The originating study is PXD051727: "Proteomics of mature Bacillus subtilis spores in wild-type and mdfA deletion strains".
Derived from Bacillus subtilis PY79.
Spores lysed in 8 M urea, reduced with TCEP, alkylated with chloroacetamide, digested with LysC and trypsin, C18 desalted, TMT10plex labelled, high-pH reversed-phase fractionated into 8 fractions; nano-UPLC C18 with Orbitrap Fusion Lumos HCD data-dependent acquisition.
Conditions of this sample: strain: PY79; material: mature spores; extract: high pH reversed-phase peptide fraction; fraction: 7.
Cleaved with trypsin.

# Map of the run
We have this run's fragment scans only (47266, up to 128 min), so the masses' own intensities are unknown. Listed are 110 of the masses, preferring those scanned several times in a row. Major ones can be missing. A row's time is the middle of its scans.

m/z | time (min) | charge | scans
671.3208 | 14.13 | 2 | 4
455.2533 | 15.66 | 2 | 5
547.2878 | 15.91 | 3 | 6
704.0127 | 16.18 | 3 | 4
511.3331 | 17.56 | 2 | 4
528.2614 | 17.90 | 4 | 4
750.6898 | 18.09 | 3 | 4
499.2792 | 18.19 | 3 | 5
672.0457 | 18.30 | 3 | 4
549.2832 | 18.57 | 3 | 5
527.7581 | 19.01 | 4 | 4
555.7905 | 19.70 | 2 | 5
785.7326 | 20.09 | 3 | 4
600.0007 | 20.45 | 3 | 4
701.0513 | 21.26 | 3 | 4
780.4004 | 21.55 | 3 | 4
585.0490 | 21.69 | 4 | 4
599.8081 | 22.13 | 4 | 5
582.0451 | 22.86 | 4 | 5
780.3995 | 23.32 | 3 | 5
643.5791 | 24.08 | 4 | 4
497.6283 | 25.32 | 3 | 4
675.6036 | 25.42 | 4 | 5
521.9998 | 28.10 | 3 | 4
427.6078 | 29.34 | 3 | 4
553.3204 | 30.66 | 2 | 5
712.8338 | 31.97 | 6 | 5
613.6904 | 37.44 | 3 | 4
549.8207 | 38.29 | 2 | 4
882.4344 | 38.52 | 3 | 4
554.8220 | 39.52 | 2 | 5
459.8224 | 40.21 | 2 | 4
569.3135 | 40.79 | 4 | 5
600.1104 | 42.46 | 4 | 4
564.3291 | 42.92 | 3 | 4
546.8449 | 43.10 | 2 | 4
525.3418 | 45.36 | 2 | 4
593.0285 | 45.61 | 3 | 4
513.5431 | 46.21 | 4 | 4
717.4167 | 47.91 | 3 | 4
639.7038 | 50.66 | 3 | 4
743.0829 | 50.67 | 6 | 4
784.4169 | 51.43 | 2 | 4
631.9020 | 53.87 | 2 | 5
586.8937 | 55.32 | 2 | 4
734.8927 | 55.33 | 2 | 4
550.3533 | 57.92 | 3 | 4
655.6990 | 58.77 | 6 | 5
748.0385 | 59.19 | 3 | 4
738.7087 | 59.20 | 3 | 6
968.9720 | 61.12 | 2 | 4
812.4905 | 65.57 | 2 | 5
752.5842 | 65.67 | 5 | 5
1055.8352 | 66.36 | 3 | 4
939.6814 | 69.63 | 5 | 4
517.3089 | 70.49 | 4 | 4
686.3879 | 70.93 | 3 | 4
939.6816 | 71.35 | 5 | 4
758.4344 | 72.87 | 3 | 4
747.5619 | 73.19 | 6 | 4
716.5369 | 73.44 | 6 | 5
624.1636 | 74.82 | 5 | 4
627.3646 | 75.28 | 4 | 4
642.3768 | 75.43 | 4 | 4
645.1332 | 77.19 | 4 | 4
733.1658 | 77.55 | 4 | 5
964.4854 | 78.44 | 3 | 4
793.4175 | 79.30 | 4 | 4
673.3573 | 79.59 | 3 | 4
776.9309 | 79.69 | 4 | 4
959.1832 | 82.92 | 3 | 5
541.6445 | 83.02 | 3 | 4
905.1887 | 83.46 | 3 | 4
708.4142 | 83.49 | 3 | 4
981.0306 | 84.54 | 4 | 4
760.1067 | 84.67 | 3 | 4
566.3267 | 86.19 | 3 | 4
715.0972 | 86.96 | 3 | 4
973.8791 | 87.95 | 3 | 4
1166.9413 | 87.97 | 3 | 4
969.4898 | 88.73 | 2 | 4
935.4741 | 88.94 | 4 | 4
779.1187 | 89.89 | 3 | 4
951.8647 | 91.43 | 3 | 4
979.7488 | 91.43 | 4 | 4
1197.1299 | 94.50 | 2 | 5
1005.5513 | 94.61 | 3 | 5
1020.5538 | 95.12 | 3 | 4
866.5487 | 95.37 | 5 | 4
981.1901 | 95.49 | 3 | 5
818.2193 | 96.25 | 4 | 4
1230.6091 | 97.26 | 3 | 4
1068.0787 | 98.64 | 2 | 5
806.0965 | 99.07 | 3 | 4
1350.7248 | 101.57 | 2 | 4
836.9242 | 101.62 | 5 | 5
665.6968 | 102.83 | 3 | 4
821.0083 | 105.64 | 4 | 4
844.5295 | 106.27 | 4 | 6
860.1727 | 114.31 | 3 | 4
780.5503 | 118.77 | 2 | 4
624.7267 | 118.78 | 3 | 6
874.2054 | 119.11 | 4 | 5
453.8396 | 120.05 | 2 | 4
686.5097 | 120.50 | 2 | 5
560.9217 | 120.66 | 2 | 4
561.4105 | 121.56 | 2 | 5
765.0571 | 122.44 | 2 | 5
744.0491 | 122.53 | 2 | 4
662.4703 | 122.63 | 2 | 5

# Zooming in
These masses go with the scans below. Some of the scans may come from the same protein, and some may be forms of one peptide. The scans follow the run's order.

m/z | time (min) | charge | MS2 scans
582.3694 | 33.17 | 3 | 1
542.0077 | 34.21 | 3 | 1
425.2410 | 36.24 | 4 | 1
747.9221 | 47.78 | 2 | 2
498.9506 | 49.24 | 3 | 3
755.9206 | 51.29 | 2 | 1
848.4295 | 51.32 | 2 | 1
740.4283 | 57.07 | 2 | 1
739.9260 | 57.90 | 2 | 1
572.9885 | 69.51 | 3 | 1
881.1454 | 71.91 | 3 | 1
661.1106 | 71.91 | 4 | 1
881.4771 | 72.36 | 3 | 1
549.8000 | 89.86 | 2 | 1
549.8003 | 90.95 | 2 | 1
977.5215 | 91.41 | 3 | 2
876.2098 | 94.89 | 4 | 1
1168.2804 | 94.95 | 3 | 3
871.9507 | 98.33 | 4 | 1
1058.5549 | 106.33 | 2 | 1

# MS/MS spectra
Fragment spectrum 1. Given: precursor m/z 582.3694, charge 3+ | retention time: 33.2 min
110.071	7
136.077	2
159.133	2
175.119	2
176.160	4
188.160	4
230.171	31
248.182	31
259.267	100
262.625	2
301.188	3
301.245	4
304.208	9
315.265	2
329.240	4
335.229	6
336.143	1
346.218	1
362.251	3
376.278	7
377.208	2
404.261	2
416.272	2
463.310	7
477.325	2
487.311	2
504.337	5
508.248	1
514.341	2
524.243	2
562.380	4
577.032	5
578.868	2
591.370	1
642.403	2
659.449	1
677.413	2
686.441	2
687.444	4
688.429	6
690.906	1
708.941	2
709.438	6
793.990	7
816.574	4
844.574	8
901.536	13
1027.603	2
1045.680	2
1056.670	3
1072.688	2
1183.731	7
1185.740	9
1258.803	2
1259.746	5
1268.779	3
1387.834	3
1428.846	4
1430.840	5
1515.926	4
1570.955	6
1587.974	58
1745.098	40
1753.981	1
Top hit: (tmt)-VSAK(tmt)PNQVSK(tmt) 90%
Protein: Probable cytosol aminopeptidase (pepA, O32106)
Ions assigned:
mz,ion
376.278,y1
463.310,y2
562.380,y3
901.536,y6
1258.803,y7
708.941,y9++
329.240,b1
416.272,b2
487.311,b3
844.574,b4
1183.731,b7
301.245,a1
816.574,a4
1745.098,p
230.171,tag ion

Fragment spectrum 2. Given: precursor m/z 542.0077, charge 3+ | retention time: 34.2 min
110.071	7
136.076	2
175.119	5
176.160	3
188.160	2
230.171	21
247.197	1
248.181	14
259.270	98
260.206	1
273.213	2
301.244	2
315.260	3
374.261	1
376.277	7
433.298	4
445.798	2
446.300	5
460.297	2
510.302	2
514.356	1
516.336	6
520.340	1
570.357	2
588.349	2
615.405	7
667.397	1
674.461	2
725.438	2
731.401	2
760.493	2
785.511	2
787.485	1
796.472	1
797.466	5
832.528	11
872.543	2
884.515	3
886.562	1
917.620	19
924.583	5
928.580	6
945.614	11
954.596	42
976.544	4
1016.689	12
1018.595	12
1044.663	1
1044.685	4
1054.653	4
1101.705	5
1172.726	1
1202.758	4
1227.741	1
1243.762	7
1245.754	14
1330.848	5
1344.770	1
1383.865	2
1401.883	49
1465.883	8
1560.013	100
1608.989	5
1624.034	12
Top hit: (tmt)-TK(tmt)SGIVGM(ox)K(tmt) 65%; alternatively something else 35%
Protein: Probable cytosol aminopeptidase (pepA, O32106), if the peptide is right
Ions assigned:
mz,ion
376.277,y1
832.528,b4
945.614,b5
1044.685,b6
1101.705,b7
516.336,y3-CH4SO
615.405,y4-CH4SO
785.511,y6-CH4SO
872.543,y7-CH4SO
928.580,b5-NH3
917.620,a5
1016.689,a6
230.171,tag ion

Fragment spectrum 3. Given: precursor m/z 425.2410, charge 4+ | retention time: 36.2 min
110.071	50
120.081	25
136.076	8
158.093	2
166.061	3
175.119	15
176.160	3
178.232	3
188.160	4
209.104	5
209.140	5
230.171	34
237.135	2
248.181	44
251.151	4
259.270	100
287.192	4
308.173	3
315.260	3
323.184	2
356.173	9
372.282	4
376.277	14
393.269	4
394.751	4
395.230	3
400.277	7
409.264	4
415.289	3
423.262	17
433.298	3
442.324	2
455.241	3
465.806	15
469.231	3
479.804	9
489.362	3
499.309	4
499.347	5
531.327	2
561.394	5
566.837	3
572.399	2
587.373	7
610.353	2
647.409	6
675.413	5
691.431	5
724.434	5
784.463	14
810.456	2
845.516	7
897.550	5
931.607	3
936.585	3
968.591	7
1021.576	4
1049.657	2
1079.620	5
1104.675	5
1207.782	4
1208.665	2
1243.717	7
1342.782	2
Top hit: FAHVFQAIHK(tmt)DR 99%
Protein: Probable cytosol aminopeptidase (pepA, O32106)
Ions assigned:
mz,ion
175.119,y1
647.409,y3
784.463,y4
897.550,y5
968.591,y6
1243.717,y8
1342.782,y9
356.173,b3
455.241,b4
158.093,y1-NH3
1079.620,y7-NH3
308.173,internal AHV
610.353,internal HK(tmt)D
110.071,imm(H)
120.081,imm(F)
230.171,tag ion

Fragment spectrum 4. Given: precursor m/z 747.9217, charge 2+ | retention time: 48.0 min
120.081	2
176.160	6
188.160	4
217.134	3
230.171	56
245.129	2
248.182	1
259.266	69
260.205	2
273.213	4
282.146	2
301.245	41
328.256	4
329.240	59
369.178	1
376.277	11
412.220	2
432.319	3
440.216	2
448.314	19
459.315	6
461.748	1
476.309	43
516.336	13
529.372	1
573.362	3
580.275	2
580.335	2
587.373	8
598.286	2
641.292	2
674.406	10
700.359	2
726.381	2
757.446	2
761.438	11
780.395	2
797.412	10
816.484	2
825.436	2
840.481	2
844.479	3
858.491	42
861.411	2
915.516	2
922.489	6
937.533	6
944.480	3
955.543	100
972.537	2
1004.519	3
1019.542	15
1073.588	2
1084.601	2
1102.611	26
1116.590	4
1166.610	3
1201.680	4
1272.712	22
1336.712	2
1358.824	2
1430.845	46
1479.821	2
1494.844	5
Top hit: (tmt)-VFPPSSAGM(ox)K(tmt) 99%
Protein: Probable cytosol aminopeptidase (pepA, O32106)
Ions assigned:
mz,ion
376.277,y1
580.335,y3
825.436,y6
922.489,y7
461.748,y7++
1019.542,y8
1166.610,y9
329.240,b1
476.309,b2
573.362,b3
757.446,b5
844.479,b6
915.516,b7
972.537,b8
459.315,y2-CH4SO
516.336,y3-CH4SO
587.373,y4-CH4SO
674.406,y5-CH4SO
761.438,y6-CH4SO
858.491,y7-CH4SO
955.543,y8-CH4SO
1102.611,y9-CH4SO
301.245,a1
448.314,a2
816.484,a6
1494.844,p
282.146,internal PPS
369.178,internal PPSS
440.216,internal PPSSA
120.081,imm(F)
230.171,tag ion

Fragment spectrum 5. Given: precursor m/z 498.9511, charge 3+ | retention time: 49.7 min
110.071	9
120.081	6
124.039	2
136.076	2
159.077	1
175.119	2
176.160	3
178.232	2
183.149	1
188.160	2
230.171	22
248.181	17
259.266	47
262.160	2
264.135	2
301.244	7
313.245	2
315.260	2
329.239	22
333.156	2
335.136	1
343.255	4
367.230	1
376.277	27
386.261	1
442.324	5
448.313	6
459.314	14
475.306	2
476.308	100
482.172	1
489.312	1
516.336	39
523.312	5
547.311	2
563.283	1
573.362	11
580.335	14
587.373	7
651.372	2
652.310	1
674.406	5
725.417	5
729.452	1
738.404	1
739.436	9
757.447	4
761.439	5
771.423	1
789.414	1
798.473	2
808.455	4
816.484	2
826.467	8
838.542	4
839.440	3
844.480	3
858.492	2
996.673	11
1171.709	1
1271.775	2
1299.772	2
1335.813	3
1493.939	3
Same neutral mass as scan 4, at another charge, but 2 min later. Shared peaks include that scan's b1, b2, b3, b5, b6, y1 and y3.
Top hit: (tmt)-VFPPSSAGM(ox)K(tmt) 99%
Protein: Probable cytosol aminopeptidase (pepA, O32106)
Ions assigned:
mz,ion
376.277,y1
523.312,y2
262.160,y2++
580.335,y3
651.372,y4
738.404,y5
329.239,b1
476.308,b2
573.362,b3
757.447,b5
844.480,b6
459.314,y2-CH4SO
516.336,y3-CH4SO
587.373,y4-CH4SO
674.406,y5-CH4SO
761.439,y6-CH4SO
858.492,y7-CH4SO
739.436,b5-H2O
826.467,b6-H2O
301.244,a1
448.313,a2
729.452,a5
816.484,a6
159.077,internal SA
120.081,imm(F)
230.171,tag ion

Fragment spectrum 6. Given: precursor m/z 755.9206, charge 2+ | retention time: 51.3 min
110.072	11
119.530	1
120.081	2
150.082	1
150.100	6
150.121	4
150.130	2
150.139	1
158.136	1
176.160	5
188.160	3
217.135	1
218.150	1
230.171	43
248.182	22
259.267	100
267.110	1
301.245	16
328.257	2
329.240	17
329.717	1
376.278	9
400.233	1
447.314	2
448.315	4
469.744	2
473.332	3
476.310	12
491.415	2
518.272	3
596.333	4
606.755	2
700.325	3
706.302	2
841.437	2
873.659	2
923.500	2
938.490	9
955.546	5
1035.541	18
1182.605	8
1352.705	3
Relative to scan 5, this peptide measures about 16.00 Da heavier. Shared peaks include scan 5's b1, b2 and y1. Moved by the same mass: that scan's y3 to 596.333.
Top hit: (tmt)-VFPPSSAGM(diox)K(tmt) 90%
Protein: Probable cytosol aminopeptidase (pepA, O32106)
Ions assigned:
mz,ion
376.278,y1
596.333,y3
841.437,y6
938.490,y7
469.744,y7++
1035.541,y8
518.272,y8++
1182.605,y9
329.240,b1
476.310,b2
301.245,a1
448.315,a2
120.081,imm(F)
230.171,tag ion

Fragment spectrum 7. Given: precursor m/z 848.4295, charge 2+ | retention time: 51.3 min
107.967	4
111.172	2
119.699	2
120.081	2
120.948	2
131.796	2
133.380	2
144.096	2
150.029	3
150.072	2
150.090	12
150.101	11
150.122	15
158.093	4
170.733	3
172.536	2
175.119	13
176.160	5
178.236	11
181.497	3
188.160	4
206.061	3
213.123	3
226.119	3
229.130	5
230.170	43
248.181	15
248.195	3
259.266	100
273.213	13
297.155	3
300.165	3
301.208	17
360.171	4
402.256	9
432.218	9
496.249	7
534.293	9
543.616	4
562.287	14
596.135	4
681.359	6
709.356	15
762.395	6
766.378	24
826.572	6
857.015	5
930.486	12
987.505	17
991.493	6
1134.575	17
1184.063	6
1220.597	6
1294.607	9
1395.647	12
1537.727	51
Top hit: (tmt)-ATC(cam)FGPAGATGVMAR 99%
Protein: Probable cytosol aminopeptidase (pepA, O32106)
Ions assigned:
mz,ion
175.119,y1
762.395,y8
930.486,y10
987.505,y11
1134.575,y12
1294.607,y13
1395.647,y14
301.208,b1
402.256,b2
562.287,b3
709.356,b4
766.378,b5
991.493,b8
1220.597,b11
158.093,y1-NH3
229.130,y2-NH3
360.171,y3-NH3
273.213,a1
534.293,a3
681.359,a4
226.119,internal GPA
297.155,internal PAGA
120.081,imm(F)
230.170,tag ion

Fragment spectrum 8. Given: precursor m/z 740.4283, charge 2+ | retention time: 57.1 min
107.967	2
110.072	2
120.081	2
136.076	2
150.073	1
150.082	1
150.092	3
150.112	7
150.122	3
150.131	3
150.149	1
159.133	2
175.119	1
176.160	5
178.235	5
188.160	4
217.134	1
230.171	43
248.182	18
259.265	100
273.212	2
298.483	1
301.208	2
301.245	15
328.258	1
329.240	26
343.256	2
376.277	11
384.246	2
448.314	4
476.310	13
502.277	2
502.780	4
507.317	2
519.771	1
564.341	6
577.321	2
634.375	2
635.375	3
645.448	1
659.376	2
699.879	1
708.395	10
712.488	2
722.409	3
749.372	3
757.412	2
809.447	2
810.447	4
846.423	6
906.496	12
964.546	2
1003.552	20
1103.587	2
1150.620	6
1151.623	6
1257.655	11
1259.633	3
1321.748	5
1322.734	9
Top hit: (tmt)-VFPPSSAGMK(tmt) isolated at M+1 99%
Protein: Probable cytosol aminopeptidase (pepA, O32106)
Ions assigned:
mz,ion
376.277,y1
507.317,y2
564.341,y3
635.375,y4
722.409,y5
809.447,y6
906.496,y7
1003.552,y8
502.277,y8++
1150.620,y9
329.240,b1
476.310,b2
1103.587,b9
301.245,a1
448.314,a2
120.081,imm(F)
230.171,tag ion
502.780,y8++ 13C
810.447,y6 13C
1151.623,y9 13C

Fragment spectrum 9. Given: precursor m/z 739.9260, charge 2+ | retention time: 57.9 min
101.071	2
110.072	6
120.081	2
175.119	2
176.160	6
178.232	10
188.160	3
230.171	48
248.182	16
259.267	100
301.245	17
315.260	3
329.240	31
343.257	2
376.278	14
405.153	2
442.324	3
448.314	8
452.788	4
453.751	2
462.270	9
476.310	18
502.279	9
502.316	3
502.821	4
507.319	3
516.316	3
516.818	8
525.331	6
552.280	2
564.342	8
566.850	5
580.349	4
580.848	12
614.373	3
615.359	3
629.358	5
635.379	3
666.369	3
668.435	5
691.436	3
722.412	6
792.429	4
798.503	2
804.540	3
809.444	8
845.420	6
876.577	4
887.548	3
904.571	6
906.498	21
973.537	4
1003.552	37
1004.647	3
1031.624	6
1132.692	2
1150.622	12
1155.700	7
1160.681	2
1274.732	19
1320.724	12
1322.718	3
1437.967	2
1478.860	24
Against scan 4, the neutral mass is about 15.99 Da lighter. Recurring here: that scan's b1, b2 and y1. Shifted by that mass, divided by the ion's charge: scan 4's y3 to 564.342, y6 to 809.444, y7 to 906.498, y7++ to 453.751, y8 to 1003.552.
Top hit: (tmt)-VFPPSSAGMK(tmt) 99%
Protein: Probable cytosol aminopeptidase (pepA, O32106)
Ions assigned:
mz,ion
376.278,y1
507.319,y2
564.342,y3
635.379,y4
722.412,y5
809.444,y6
906.498,y7
453.751,y7++
1003.552,y8
502.279,y8++
1150.622,y9
329.240,b1
476.310,b2
301.245,a1
448.314,a2
1478.860,p
120.081,imm(F)
230.171,tag ion

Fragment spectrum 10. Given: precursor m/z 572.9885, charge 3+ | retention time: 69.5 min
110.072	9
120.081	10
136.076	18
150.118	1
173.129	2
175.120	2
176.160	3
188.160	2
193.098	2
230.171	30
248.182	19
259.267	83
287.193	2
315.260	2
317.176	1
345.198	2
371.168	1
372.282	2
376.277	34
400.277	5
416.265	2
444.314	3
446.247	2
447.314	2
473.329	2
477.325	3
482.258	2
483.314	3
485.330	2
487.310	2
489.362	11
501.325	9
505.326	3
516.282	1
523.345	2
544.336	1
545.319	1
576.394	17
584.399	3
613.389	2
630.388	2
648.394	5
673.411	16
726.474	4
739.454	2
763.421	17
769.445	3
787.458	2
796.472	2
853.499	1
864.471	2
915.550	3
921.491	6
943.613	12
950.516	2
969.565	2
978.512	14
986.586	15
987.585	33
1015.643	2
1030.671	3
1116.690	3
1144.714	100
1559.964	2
Top hit: (tmt)-GITFDTGGYSIK(tmt) 99%
Protein: Probable cytosol aminopeptidase (pepA, O32106)
Ions assigned:
mz,ion
376.277,y1
489.362,y2
576.394,y3
739.454,y4
796.472,y5
853.499,y6
287.193,b1
400.277,b2
501.325,b3
648.394,b4
763.421,b5
864.471,b6
921.491,b7
978.512,b8
483.314,b3-H2O
630.388,b4-H2O
372.282,a2
473.329,a3
950.516,a8
120.081,imm(F)
136.076,imm(Y)
230.171,tag ion

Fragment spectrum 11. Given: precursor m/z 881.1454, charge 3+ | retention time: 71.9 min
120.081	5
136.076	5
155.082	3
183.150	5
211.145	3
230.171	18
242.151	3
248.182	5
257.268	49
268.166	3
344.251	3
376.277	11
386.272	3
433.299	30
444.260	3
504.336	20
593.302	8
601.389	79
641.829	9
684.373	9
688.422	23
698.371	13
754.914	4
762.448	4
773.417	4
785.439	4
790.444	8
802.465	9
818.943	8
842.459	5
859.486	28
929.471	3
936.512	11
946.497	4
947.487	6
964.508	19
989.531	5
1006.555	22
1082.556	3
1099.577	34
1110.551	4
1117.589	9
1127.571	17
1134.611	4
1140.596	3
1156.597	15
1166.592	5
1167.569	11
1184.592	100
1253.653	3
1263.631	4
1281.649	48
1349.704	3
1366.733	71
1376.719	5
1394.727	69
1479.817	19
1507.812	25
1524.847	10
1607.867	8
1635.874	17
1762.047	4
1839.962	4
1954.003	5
Top hit: (tmt)-RQFESSYGPLLQFGNSPAGK(tmt) 99%
Protein: Protein CotJB (cotJB, Q45537)
Ions assigned:
mz,ion
376.277,y1
433.299,y2
504.336,y3
601.389,y4
688.422,y5
802.465,y6
859.486,y7
1006.555,y8
1134.611,y9
386.272,b1
790.444,b4
964.508,b6
1127.571,b7
1184.592,b8
1281.649,b9
1394.727,b10
1507.812,b11
1635.874,b12
1839.962,b14
1954.003,b15
785.439,y6-NH3
842.459,y7-NH3
989.531,y8-NH3
1117.589,y9-NH3
773.417,b4-NH3
946.497,b6-H2O
947.487,b6-NH3
1110.551,b7-NH3
1166.592,b8-H2O
1167.569,b8-NH3
1263.631,b9-H2O
1376.719,b10-H2O
762.448,a4
936.512,a6
1099.577,a7
1156.597,a8
1253.653,a9
1366.733,a10
1479.817,a11
155.082,internal GP
183.150,internal PL-CO
211.145,internal PL
242.151,internal LQ
268.166,internal GPL
120.081,imm(F)
136.076,imm(Y)
230.171,tag ion

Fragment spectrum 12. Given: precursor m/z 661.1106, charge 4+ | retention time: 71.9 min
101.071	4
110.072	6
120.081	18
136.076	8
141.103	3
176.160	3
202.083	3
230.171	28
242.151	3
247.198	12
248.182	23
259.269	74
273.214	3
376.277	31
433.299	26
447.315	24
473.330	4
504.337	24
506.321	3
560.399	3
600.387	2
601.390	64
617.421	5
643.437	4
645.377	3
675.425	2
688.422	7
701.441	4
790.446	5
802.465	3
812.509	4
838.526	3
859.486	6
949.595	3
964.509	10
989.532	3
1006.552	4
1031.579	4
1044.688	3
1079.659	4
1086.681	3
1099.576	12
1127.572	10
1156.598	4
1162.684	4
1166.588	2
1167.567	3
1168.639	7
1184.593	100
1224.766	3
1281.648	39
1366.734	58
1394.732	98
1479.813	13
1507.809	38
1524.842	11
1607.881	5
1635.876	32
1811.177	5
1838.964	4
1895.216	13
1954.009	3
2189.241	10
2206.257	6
The same neutral mass as scan 11, at another charge and at about the same time. The peaks in common include scan 11's y1, y2, y3, y4, y5, y6, y7 and y8.
Top hit: (tmt)-RQFESSYGPLLQFGNSPAGK(tmt) 99%
Protein: Protein CotJB (cotJB, Q45537)
Ions assigned:
mz,ion
376.277,y1
433.299,y2
504.337,y3
601.390,y4
688.422,y5
802.465,y6
859.486,y7
1006.552,y8
790.446,b4
964.509,b6
1127.572,b7
1184.593,b8
1281.648,b9
1394.732,b10
1507.809,b11
1635.876,b12
1954.009,b15
989.532,y8-NH3
1166.588,b8-H2O
1167.567,b8-NH3
1099.576,a7
1156.598,a8
1366.734,a10
1479.813,a11
1607.881,a12
202.083,internal NS
242.151,internal LQ
101.071,imm(Q)
120.081,imm(F)
136.076,imm(Y)
230.171,tag ion

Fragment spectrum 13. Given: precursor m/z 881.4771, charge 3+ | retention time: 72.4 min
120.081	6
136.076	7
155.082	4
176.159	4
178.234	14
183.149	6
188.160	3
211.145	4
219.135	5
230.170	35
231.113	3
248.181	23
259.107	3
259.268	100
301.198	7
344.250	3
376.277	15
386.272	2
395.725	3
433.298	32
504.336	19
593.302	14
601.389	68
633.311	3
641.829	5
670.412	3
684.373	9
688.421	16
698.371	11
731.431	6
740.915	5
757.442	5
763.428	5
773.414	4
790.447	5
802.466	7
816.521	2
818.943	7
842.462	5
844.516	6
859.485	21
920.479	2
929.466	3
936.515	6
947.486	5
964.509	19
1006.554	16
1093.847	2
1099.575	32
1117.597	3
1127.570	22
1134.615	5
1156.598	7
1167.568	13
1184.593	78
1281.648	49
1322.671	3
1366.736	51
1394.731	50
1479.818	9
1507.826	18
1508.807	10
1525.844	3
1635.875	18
Top hit: (tmt)-RQFESSYGPLLQFGNSPAGK(tmt) isolated at M+1 99%
Protein: Protein CotJB (cotJB, Q45537)
Ions assigned:
mz,ion
376.277,y1
433.298,y2
504.336,y3
601.389,y4
301.198,y4++
688.421,y5
802.466,y6
859.485,y7
1006.554,y8
1134.615,y9
386.272,b1
790.447,b4
395.725,b4++
964.509,b6
1127.570,b7
1184.593,b8
1281.648,b9
1394.731,b10
1507.826,b11
1635.875,b12
920.479,b14++
670.412,y5-H2O
842.462,y7-NH3
1117.597,y9-NH3
773.414,b4-NH3
947.486,b6-NH3
1167.568,b8-NH3
936.515,a6
1099.575,a7
1156.598,a8
1366.736,a10
1479.818,a11
155.082,internal GP
183.149,internal PL-CO
211.145,internal PL
120.081,imm(F)
136.076,imm(Y)
230.170,tag ion

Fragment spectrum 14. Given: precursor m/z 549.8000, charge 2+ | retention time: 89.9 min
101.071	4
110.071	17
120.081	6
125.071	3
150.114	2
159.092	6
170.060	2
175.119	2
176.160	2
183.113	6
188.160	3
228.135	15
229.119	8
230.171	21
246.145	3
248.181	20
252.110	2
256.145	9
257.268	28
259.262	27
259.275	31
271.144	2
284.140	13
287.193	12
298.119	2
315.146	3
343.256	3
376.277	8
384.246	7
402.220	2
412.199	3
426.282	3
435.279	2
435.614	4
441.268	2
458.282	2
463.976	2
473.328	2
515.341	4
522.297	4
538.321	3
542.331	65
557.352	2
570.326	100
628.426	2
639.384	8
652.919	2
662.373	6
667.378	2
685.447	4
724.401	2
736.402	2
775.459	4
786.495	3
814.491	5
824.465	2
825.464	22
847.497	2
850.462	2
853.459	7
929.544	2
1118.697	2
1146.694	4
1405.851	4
Top hit: (tmt)-GPWPWQV 95%
Protein: Protein CotJB (cotJB, Q45537)
Ions assigned:
mz,ion
246.145,y2
287.193,b1
384.246,b2
570.326,b3
667.378,b4
853.459,b5
228.135,y2-H2O
229.119,y2-NH3
542.331,a3
639.384,a4
825.464,a5
412.199,internal PWQ
101.071,imm(Q)
159.092,imm(W)
230.171,tag ion

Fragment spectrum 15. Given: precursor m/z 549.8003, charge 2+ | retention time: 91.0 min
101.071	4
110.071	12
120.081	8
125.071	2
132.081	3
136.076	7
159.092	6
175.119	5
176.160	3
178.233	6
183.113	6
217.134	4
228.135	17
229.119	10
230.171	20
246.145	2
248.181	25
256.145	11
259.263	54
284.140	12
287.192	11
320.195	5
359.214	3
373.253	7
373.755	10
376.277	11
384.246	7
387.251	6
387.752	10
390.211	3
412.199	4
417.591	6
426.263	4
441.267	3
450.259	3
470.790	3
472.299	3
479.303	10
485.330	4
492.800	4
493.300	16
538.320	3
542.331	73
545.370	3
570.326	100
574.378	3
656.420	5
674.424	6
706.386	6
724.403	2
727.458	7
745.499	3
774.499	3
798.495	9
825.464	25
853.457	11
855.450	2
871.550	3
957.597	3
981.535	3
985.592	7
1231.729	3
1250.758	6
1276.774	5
The same precursor as scan 14. The peaks in common include that scan's b1, b2, b3, b5 and y2.
Top hit: (tmt)-GPWPWQV 70%; alternatively something else 30%
Protein: Protein CotJB (cotJB, Q45537), if the peptide is right
Ions assigned:
mz,ion
246.145,y2
287.192,b1
384.246,b2
570.326,b3
853.457,b5
228.135,y2-H2O
229.119,y2-NH3
542.331,a3
825.464,a5
412.199,internal PWQ
101.071,imm(Q)
159.092,imm(W)
230.171,tag ion

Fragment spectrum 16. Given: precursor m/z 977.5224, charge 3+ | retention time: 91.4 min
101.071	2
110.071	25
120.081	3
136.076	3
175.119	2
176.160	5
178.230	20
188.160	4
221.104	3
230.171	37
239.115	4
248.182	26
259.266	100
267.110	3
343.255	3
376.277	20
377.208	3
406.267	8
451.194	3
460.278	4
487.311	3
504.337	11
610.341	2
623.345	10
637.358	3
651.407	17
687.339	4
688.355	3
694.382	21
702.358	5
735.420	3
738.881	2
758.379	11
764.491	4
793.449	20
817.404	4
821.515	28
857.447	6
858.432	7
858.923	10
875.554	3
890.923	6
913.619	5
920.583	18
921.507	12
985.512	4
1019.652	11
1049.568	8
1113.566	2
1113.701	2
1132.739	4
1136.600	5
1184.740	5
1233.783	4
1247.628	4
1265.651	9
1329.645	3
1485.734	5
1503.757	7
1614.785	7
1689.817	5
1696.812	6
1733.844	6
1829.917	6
Top hit: (tmt)-M(ox)FYAVQQSEHTETLVVGLFQK(tmt) isolated at M+1 99%
Protein: Probable cytosol aminopeptidase (pepA, O32106)
Ions assigned:
mz,ion
376.277,y1
504.337,y2
651.407,y3
764.491,y4
821.515,y5
920.583,y6
1019.652,y7
1132.739,y8
1233.783,y9
377.208,b1
687.339,b3
758.379,b4
857.447,b5
985.512,b6
1113.566,b7
1329.645,b9
487.311,y2-NH3
460.278,b2-CH4SO
623.345,b3-CH4SO
694.382,b4-CH4SO
793.449,b5-CH4SO
921.507,b6-CH4SO
1049.568,b7-CH4SO
1136.600,b8-CH4SO
1265.651,b9-CH4SO
1503.757,b11-CH4SO
1733.844,b13-CH4SO
101.071,imm(Q)
110.071,imm(H)
120.081,imm(F)
136.076,imm(Y)
230.171,tag ion

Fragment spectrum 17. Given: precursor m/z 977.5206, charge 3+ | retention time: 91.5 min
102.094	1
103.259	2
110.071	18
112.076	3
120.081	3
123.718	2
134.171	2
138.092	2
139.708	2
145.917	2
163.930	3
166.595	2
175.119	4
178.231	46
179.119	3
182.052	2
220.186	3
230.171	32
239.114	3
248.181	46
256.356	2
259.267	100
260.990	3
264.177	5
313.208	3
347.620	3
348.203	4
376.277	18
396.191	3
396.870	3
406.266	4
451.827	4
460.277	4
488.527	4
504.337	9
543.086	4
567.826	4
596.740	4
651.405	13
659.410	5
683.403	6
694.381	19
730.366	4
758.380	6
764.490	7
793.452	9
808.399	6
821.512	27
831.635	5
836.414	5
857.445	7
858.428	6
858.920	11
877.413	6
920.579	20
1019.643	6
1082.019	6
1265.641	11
Top hit: (tmt)-M(ox)FYAVQQSEHTETLVVGLFQK(tmt) isolated at M+1 80%; alternatively (tmt)-M(ox)FYAVQQ(deam)SEHTETLVVGLFQK(tmt) 5%; alternatively something else 15%
Protein: Probable cytosol aminopeptidase (pepA, O32106)
Ions assigned (best match):
mz,ion
376.277,y1
504.337,y2
651.405,y3
764.490,y4
821.512,y5
920.579,y6
1019.643,y7
758.380,b4
857.445,b5
460.277,b2-CH4SO
694.381,b4-CH4SO
793.452,b5-CH4SO
1265.641,b9-CH4SO
110.071,imm(H)
120.081,imm(F)
230.171,tag ion

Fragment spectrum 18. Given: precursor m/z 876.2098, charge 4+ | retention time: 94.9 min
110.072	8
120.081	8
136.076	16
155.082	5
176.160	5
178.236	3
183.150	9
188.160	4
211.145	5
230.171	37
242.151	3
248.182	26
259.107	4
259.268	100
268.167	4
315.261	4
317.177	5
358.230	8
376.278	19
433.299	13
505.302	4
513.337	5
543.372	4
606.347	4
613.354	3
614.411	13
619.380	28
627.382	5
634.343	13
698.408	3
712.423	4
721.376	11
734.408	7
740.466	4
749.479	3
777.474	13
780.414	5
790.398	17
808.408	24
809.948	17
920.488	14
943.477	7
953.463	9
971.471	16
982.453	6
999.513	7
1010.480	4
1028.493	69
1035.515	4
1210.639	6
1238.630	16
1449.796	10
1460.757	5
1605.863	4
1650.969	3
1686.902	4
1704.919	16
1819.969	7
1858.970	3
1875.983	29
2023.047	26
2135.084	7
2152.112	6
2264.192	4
Top hit: (tmt)-QFESSYGPLLQFGNSPAGK(tmt)DWDWGK(tmt) 99%
Protein: Protein CotJB (cotJB, Q45537)
Ions assigned:
mz,ion
376.278,y1
433.299,y2
619.380,y3
734.408,y4
920.488,y5
1035.515,y6
1449.796,y8
1704.919,y11
1875.983,y13
2023.047,y14
2264.192,y16
358.230,b1
505.302,b2
634.343,b3
721.376,b4
808.408,b5
971.471,b6
1028.493,b7
1238.630,b9
1686.902,y11-H2O
1858.970,y13-NH3
790.398,b5-H2O
953.463,b6-H2O
1010.480,b7-H2O
606.347,a3
780.414,a5
943.477,a6
1210.639,a9
155.082,internal GP
183.150,internal PL-CO
211.145,internal PL
242.151,internal LQ
259.107,internal GNS
268.167,internal GPL
698.408,internal PAGK(tmt)D
120.081,imm(F)
136.076,imm(Y)
230.171,tag ion

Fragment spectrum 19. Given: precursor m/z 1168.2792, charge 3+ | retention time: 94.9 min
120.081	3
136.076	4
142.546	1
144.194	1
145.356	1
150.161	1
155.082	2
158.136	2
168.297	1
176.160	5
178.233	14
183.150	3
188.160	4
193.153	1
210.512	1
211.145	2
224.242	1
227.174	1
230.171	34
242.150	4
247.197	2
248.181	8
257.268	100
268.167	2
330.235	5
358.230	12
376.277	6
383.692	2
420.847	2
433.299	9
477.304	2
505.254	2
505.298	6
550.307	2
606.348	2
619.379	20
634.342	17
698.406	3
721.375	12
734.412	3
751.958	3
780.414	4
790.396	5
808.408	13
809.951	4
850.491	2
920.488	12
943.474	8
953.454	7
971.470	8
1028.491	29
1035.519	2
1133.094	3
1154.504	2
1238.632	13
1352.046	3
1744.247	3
Top hit: (tmt)-QFESSYGPLLQFGNSPAGK(tmt)DWDWGK(tmt) isolated at M+1 55%; alternatively (tmt)-QFESSYGPLLQFGN(deam)SPAGK(tmt)DWDWGK(tmt) 30%; alternatively (tmt)-QFESSYGPLLQ(deam)FGNSPAGK(tmt)DWDWGK(tmt) 10%
Protein: Protein CotJB (cotJB, Q45537)
Ions assigned (best match):
mz,ion
376.277,y1
433.299,y2
619.379,y3
734.412,y4
920.488,y5
1035.519,y6
358.230,b1
505.298,b2
634.342,b3
721.375,b4
808.408,b5
971.470,b6
1028.491,b7
1238.632,b9
790.396,b5-H2O
953.454,b6-H2O
330.235,a1
477.304,a2
606.348,a3
780.414,a5
943.474,a6
155.082,internal GP
183.150,internal PL-CO
211.145,internal PL
227.174,internal LL
242.150,internal LQ
268.167,internal GPL
698.406,internal PAGK(tmt)D
120.081,imm(F)
136.076,imm(Y)
230.171,tag ion

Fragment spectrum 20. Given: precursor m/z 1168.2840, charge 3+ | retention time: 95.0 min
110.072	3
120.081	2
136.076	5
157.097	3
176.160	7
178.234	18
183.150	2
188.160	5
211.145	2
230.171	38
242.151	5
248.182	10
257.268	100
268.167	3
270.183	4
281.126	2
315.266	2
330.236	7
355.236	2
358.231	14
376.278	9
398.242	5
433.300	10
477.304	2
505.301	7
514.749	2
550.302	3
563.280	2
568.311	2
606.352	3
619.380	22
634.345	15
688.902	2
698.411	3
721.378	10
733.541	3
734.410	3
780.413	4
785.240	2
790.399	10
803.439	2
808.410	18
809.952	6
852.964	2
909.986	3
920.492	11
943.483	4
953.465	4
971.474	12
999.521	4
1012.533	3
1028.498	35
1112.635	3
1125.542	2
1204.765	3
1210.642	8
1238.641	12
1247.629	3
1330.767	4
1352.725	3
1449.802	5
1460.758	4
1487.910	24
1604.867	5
Top hit: (tmt)-QFESSYGPLLQFGNSPAGK(tmt)DWDWGK(tmt) isolated at M+1 75%; alternatively (tmt)-QFESSYGPLLQFGN(deam)SPAGK(tmt)DWDWGK(tmt) 10%; alternatively something else 15%
Protein: Protein CotJB (cotJB, Q45537)
Ions assigned (best match):
mz,ion
376.278,y1
433.300,y2
619.380,y3
734.410,y4
920.492,y5
1449.802,y8
852.964,y11++
909.986,y12++
358.231,b1
505.301,b2
634.345,b3
721.378,b4
808.410,b5
971.474,b6
1028.498,b7
1125.542,b8
1238.641,b9
790.399,b5-H2O
953.465,b6-H2O
330.236,a1
477.304,a2
606.352,a3
780.413,a5
943.483,a6
1210.642,a9
183.150,internal PL-CO
211.145,internal PL
242.151,internal LQ
268.167,internal GPL
355.236,internal LLQ
698.411,internal PAGK(tmt)D
120.081,imm(F)
136.076,imm(Y)
230.171,tag ion

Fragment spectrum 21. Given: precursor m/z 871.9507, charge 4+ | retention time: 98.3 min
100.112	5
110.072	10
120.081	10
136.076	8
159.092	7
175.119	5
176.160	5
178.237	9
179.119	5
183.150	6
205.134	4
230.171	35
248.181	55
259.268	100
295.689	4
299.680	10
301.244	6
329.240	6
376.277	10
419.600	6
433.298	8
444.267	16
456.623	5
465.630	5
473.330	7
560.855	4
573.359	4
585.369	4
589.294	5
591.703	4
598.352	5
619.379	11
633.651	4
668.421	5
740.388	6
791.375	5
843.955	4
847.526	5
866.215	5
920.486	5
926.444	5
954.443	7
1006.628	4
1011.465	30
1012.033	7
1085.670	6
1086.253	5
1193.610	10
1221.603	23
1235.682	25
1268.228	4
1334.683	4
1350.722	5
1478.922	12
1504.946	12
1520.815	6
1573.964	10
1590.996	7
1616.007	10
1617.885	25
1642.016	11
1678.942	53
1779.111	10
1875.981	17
Against scan 18, this peptide measures about 17.04 Da lighter. Shared peaks include that scan's y1, y2, y3, y5 and y13. Moved by the same mass: scan 18's b5 to 791.375, b6 to 954.443, b7 to 1011.465, b9 to 1221.603.
Top hit: (tmt)-Q(-nh3)FESSYGPLLQFGNSPAGK(tmt)DWDWGK(tmt) 65%; alternatively something else 35%
Protein: Protein CotJB (cotJB, Q45537), if the peptide is right
Ions assigned:
mz,ion
376.277,y1
433.298,y2
619.379,y3
920.486,y5
1617.885,y10
1875.981,y13
1012.033,y14++
791.375,b5
954.443,b6
1011.465,b7
1221.603,b9
1334.683,b10
843.955,y11-H2O++
926.444,a6
1193.610,a9
120.081,imm(F)
136.076,imm(Y)
159.092,imm(W)
230.171,tag ion

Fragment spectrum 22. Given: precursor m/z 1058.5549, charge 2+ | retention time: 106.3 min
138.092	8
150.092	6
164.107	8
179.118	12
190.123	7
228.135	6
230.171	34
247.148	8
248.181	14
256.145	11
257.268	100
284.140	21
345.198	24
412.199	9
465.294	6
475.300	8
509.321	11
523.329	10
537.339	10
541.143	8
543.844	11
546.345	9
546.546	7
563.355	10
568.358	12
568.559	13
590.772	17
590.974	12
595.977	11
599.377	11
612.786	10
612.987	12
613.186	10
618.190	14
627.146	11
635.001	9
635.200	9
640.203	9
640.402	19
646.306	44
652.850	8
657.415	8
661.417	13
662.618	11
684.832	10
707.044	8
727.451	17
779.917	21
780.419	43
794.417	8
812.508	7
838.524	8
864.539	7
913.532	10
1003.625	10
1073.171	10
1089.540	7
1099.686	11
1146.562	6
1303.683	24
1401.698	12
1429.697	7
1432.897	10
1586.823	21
Top hit: (tmt)-DWDWGK(tmt)GPWPWQV isolated at M+1 35%; alternatively something else 65%
Protein: Protein CotJB (cotJB, Q45537), if the peptide is right
Ions assigned:
mz,ion
345.198,b1
646.306,b3
1303.683,b7
1586.823,b9
228.135,y2-H2O
230.171,tag ion

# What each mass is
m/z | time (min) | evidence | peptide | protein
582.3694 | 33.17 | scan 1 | (tmt)-VSAK(tmt)PNQVSK(tmt) | pepA
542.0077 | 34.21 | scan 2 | (tmt)-TK(tmt)SGIVGM(ox)K(tmt) (uncertain) | pepA, if the peptide is right
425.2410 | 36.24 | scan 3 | FAHVFQAIHK(tmt)DR | pepA
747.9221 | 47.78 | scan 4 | (tmt)-VFPPSSAGM(ox)K(tmt) | pepA
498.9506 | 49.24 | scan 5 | (tmt)-VFPPSSAGM(ox)K(tmt) | pepA
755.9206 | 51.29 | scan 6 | (tmt)-VFPPSSAGM(diox)K(tmt) | pepA
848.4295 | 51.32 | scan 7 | (tmt)-ATC(cam)FGPAGATGVMAR | pepA
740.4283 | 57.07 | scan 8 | (tmt)-VFPPSSAGMK(tmt) isolated at M+1 | pepA
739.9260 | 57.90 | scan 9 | (tmt)-VFPPSSAGMK(tmt) | pepA
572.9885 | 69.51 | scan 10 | (tmt)-GITFDTGGYSIK(tmt) | pepA
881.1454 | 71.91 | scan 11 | (tmt)-RQFESSYGPLLQFGNSPAGK(tmt) | cotJB
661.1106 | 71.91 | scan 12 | (tmt)-RQFESSYGPLLQFGNSPAGK(tmt) | cotJB
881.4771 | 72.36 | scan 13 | (tmt)-RQFESSYGPLLQFGNSPAGK(tmt) isolated at M+1 | cotJB
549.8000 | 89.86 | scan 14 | (tmt)-GPWPWQV | cotJB
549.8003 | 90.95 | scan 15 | (tmt)-GPWPWQV (uncertain) | cotJB, if the peptide is right
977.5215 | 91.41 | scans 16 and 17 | (tmt)-M(ox)FYAVQQSEHTETLVVGLFQK(tmt) isolated at M+1 | pepA
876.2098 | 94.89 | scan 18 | (tmt)-QFESSYGPLLQFGNSPAGK(tmt)DWDWGK(tmt) | cotJB
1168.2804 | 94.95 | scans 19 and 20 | (tmt)-QFESSYGPLLQFGNSPAGK(tmt)DWDWGK(tmt) isolated at M+1 (uncertain) | cotJB
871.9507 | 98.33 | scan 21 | (tmt)-Q(-nh3)FESSYGPLLQFGNSPAGK(tmt)DWDWGK(tmt) (uncertain) | cotJB, if the peptide is right
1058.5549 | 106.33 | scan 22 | (tmt)-DWDWGK(tmt)GPWPWQV isolated at M+1 (only a guess) | cotJB, if the peptide is right

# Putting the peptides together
- Scans 1, 3, 4, 5, 6, 7, 8, 9, 10, 16 and 17: 6 peptides of Probable cytosol aminopeptidase (pepA, O32106). These scans cover residues 1-21, 48-67, 89-100, 262-273 and 469-483 of its 500 residues. Scan 2 may belong here too.
- Scans 11, 12, 13, 14, 18, 19 and 20: 3 peptides of Protein CotJB (cotJB, Q45537). These scans cover residues 55-87 of its 87 residues. Scans 15, 21 and 22 may belong here too.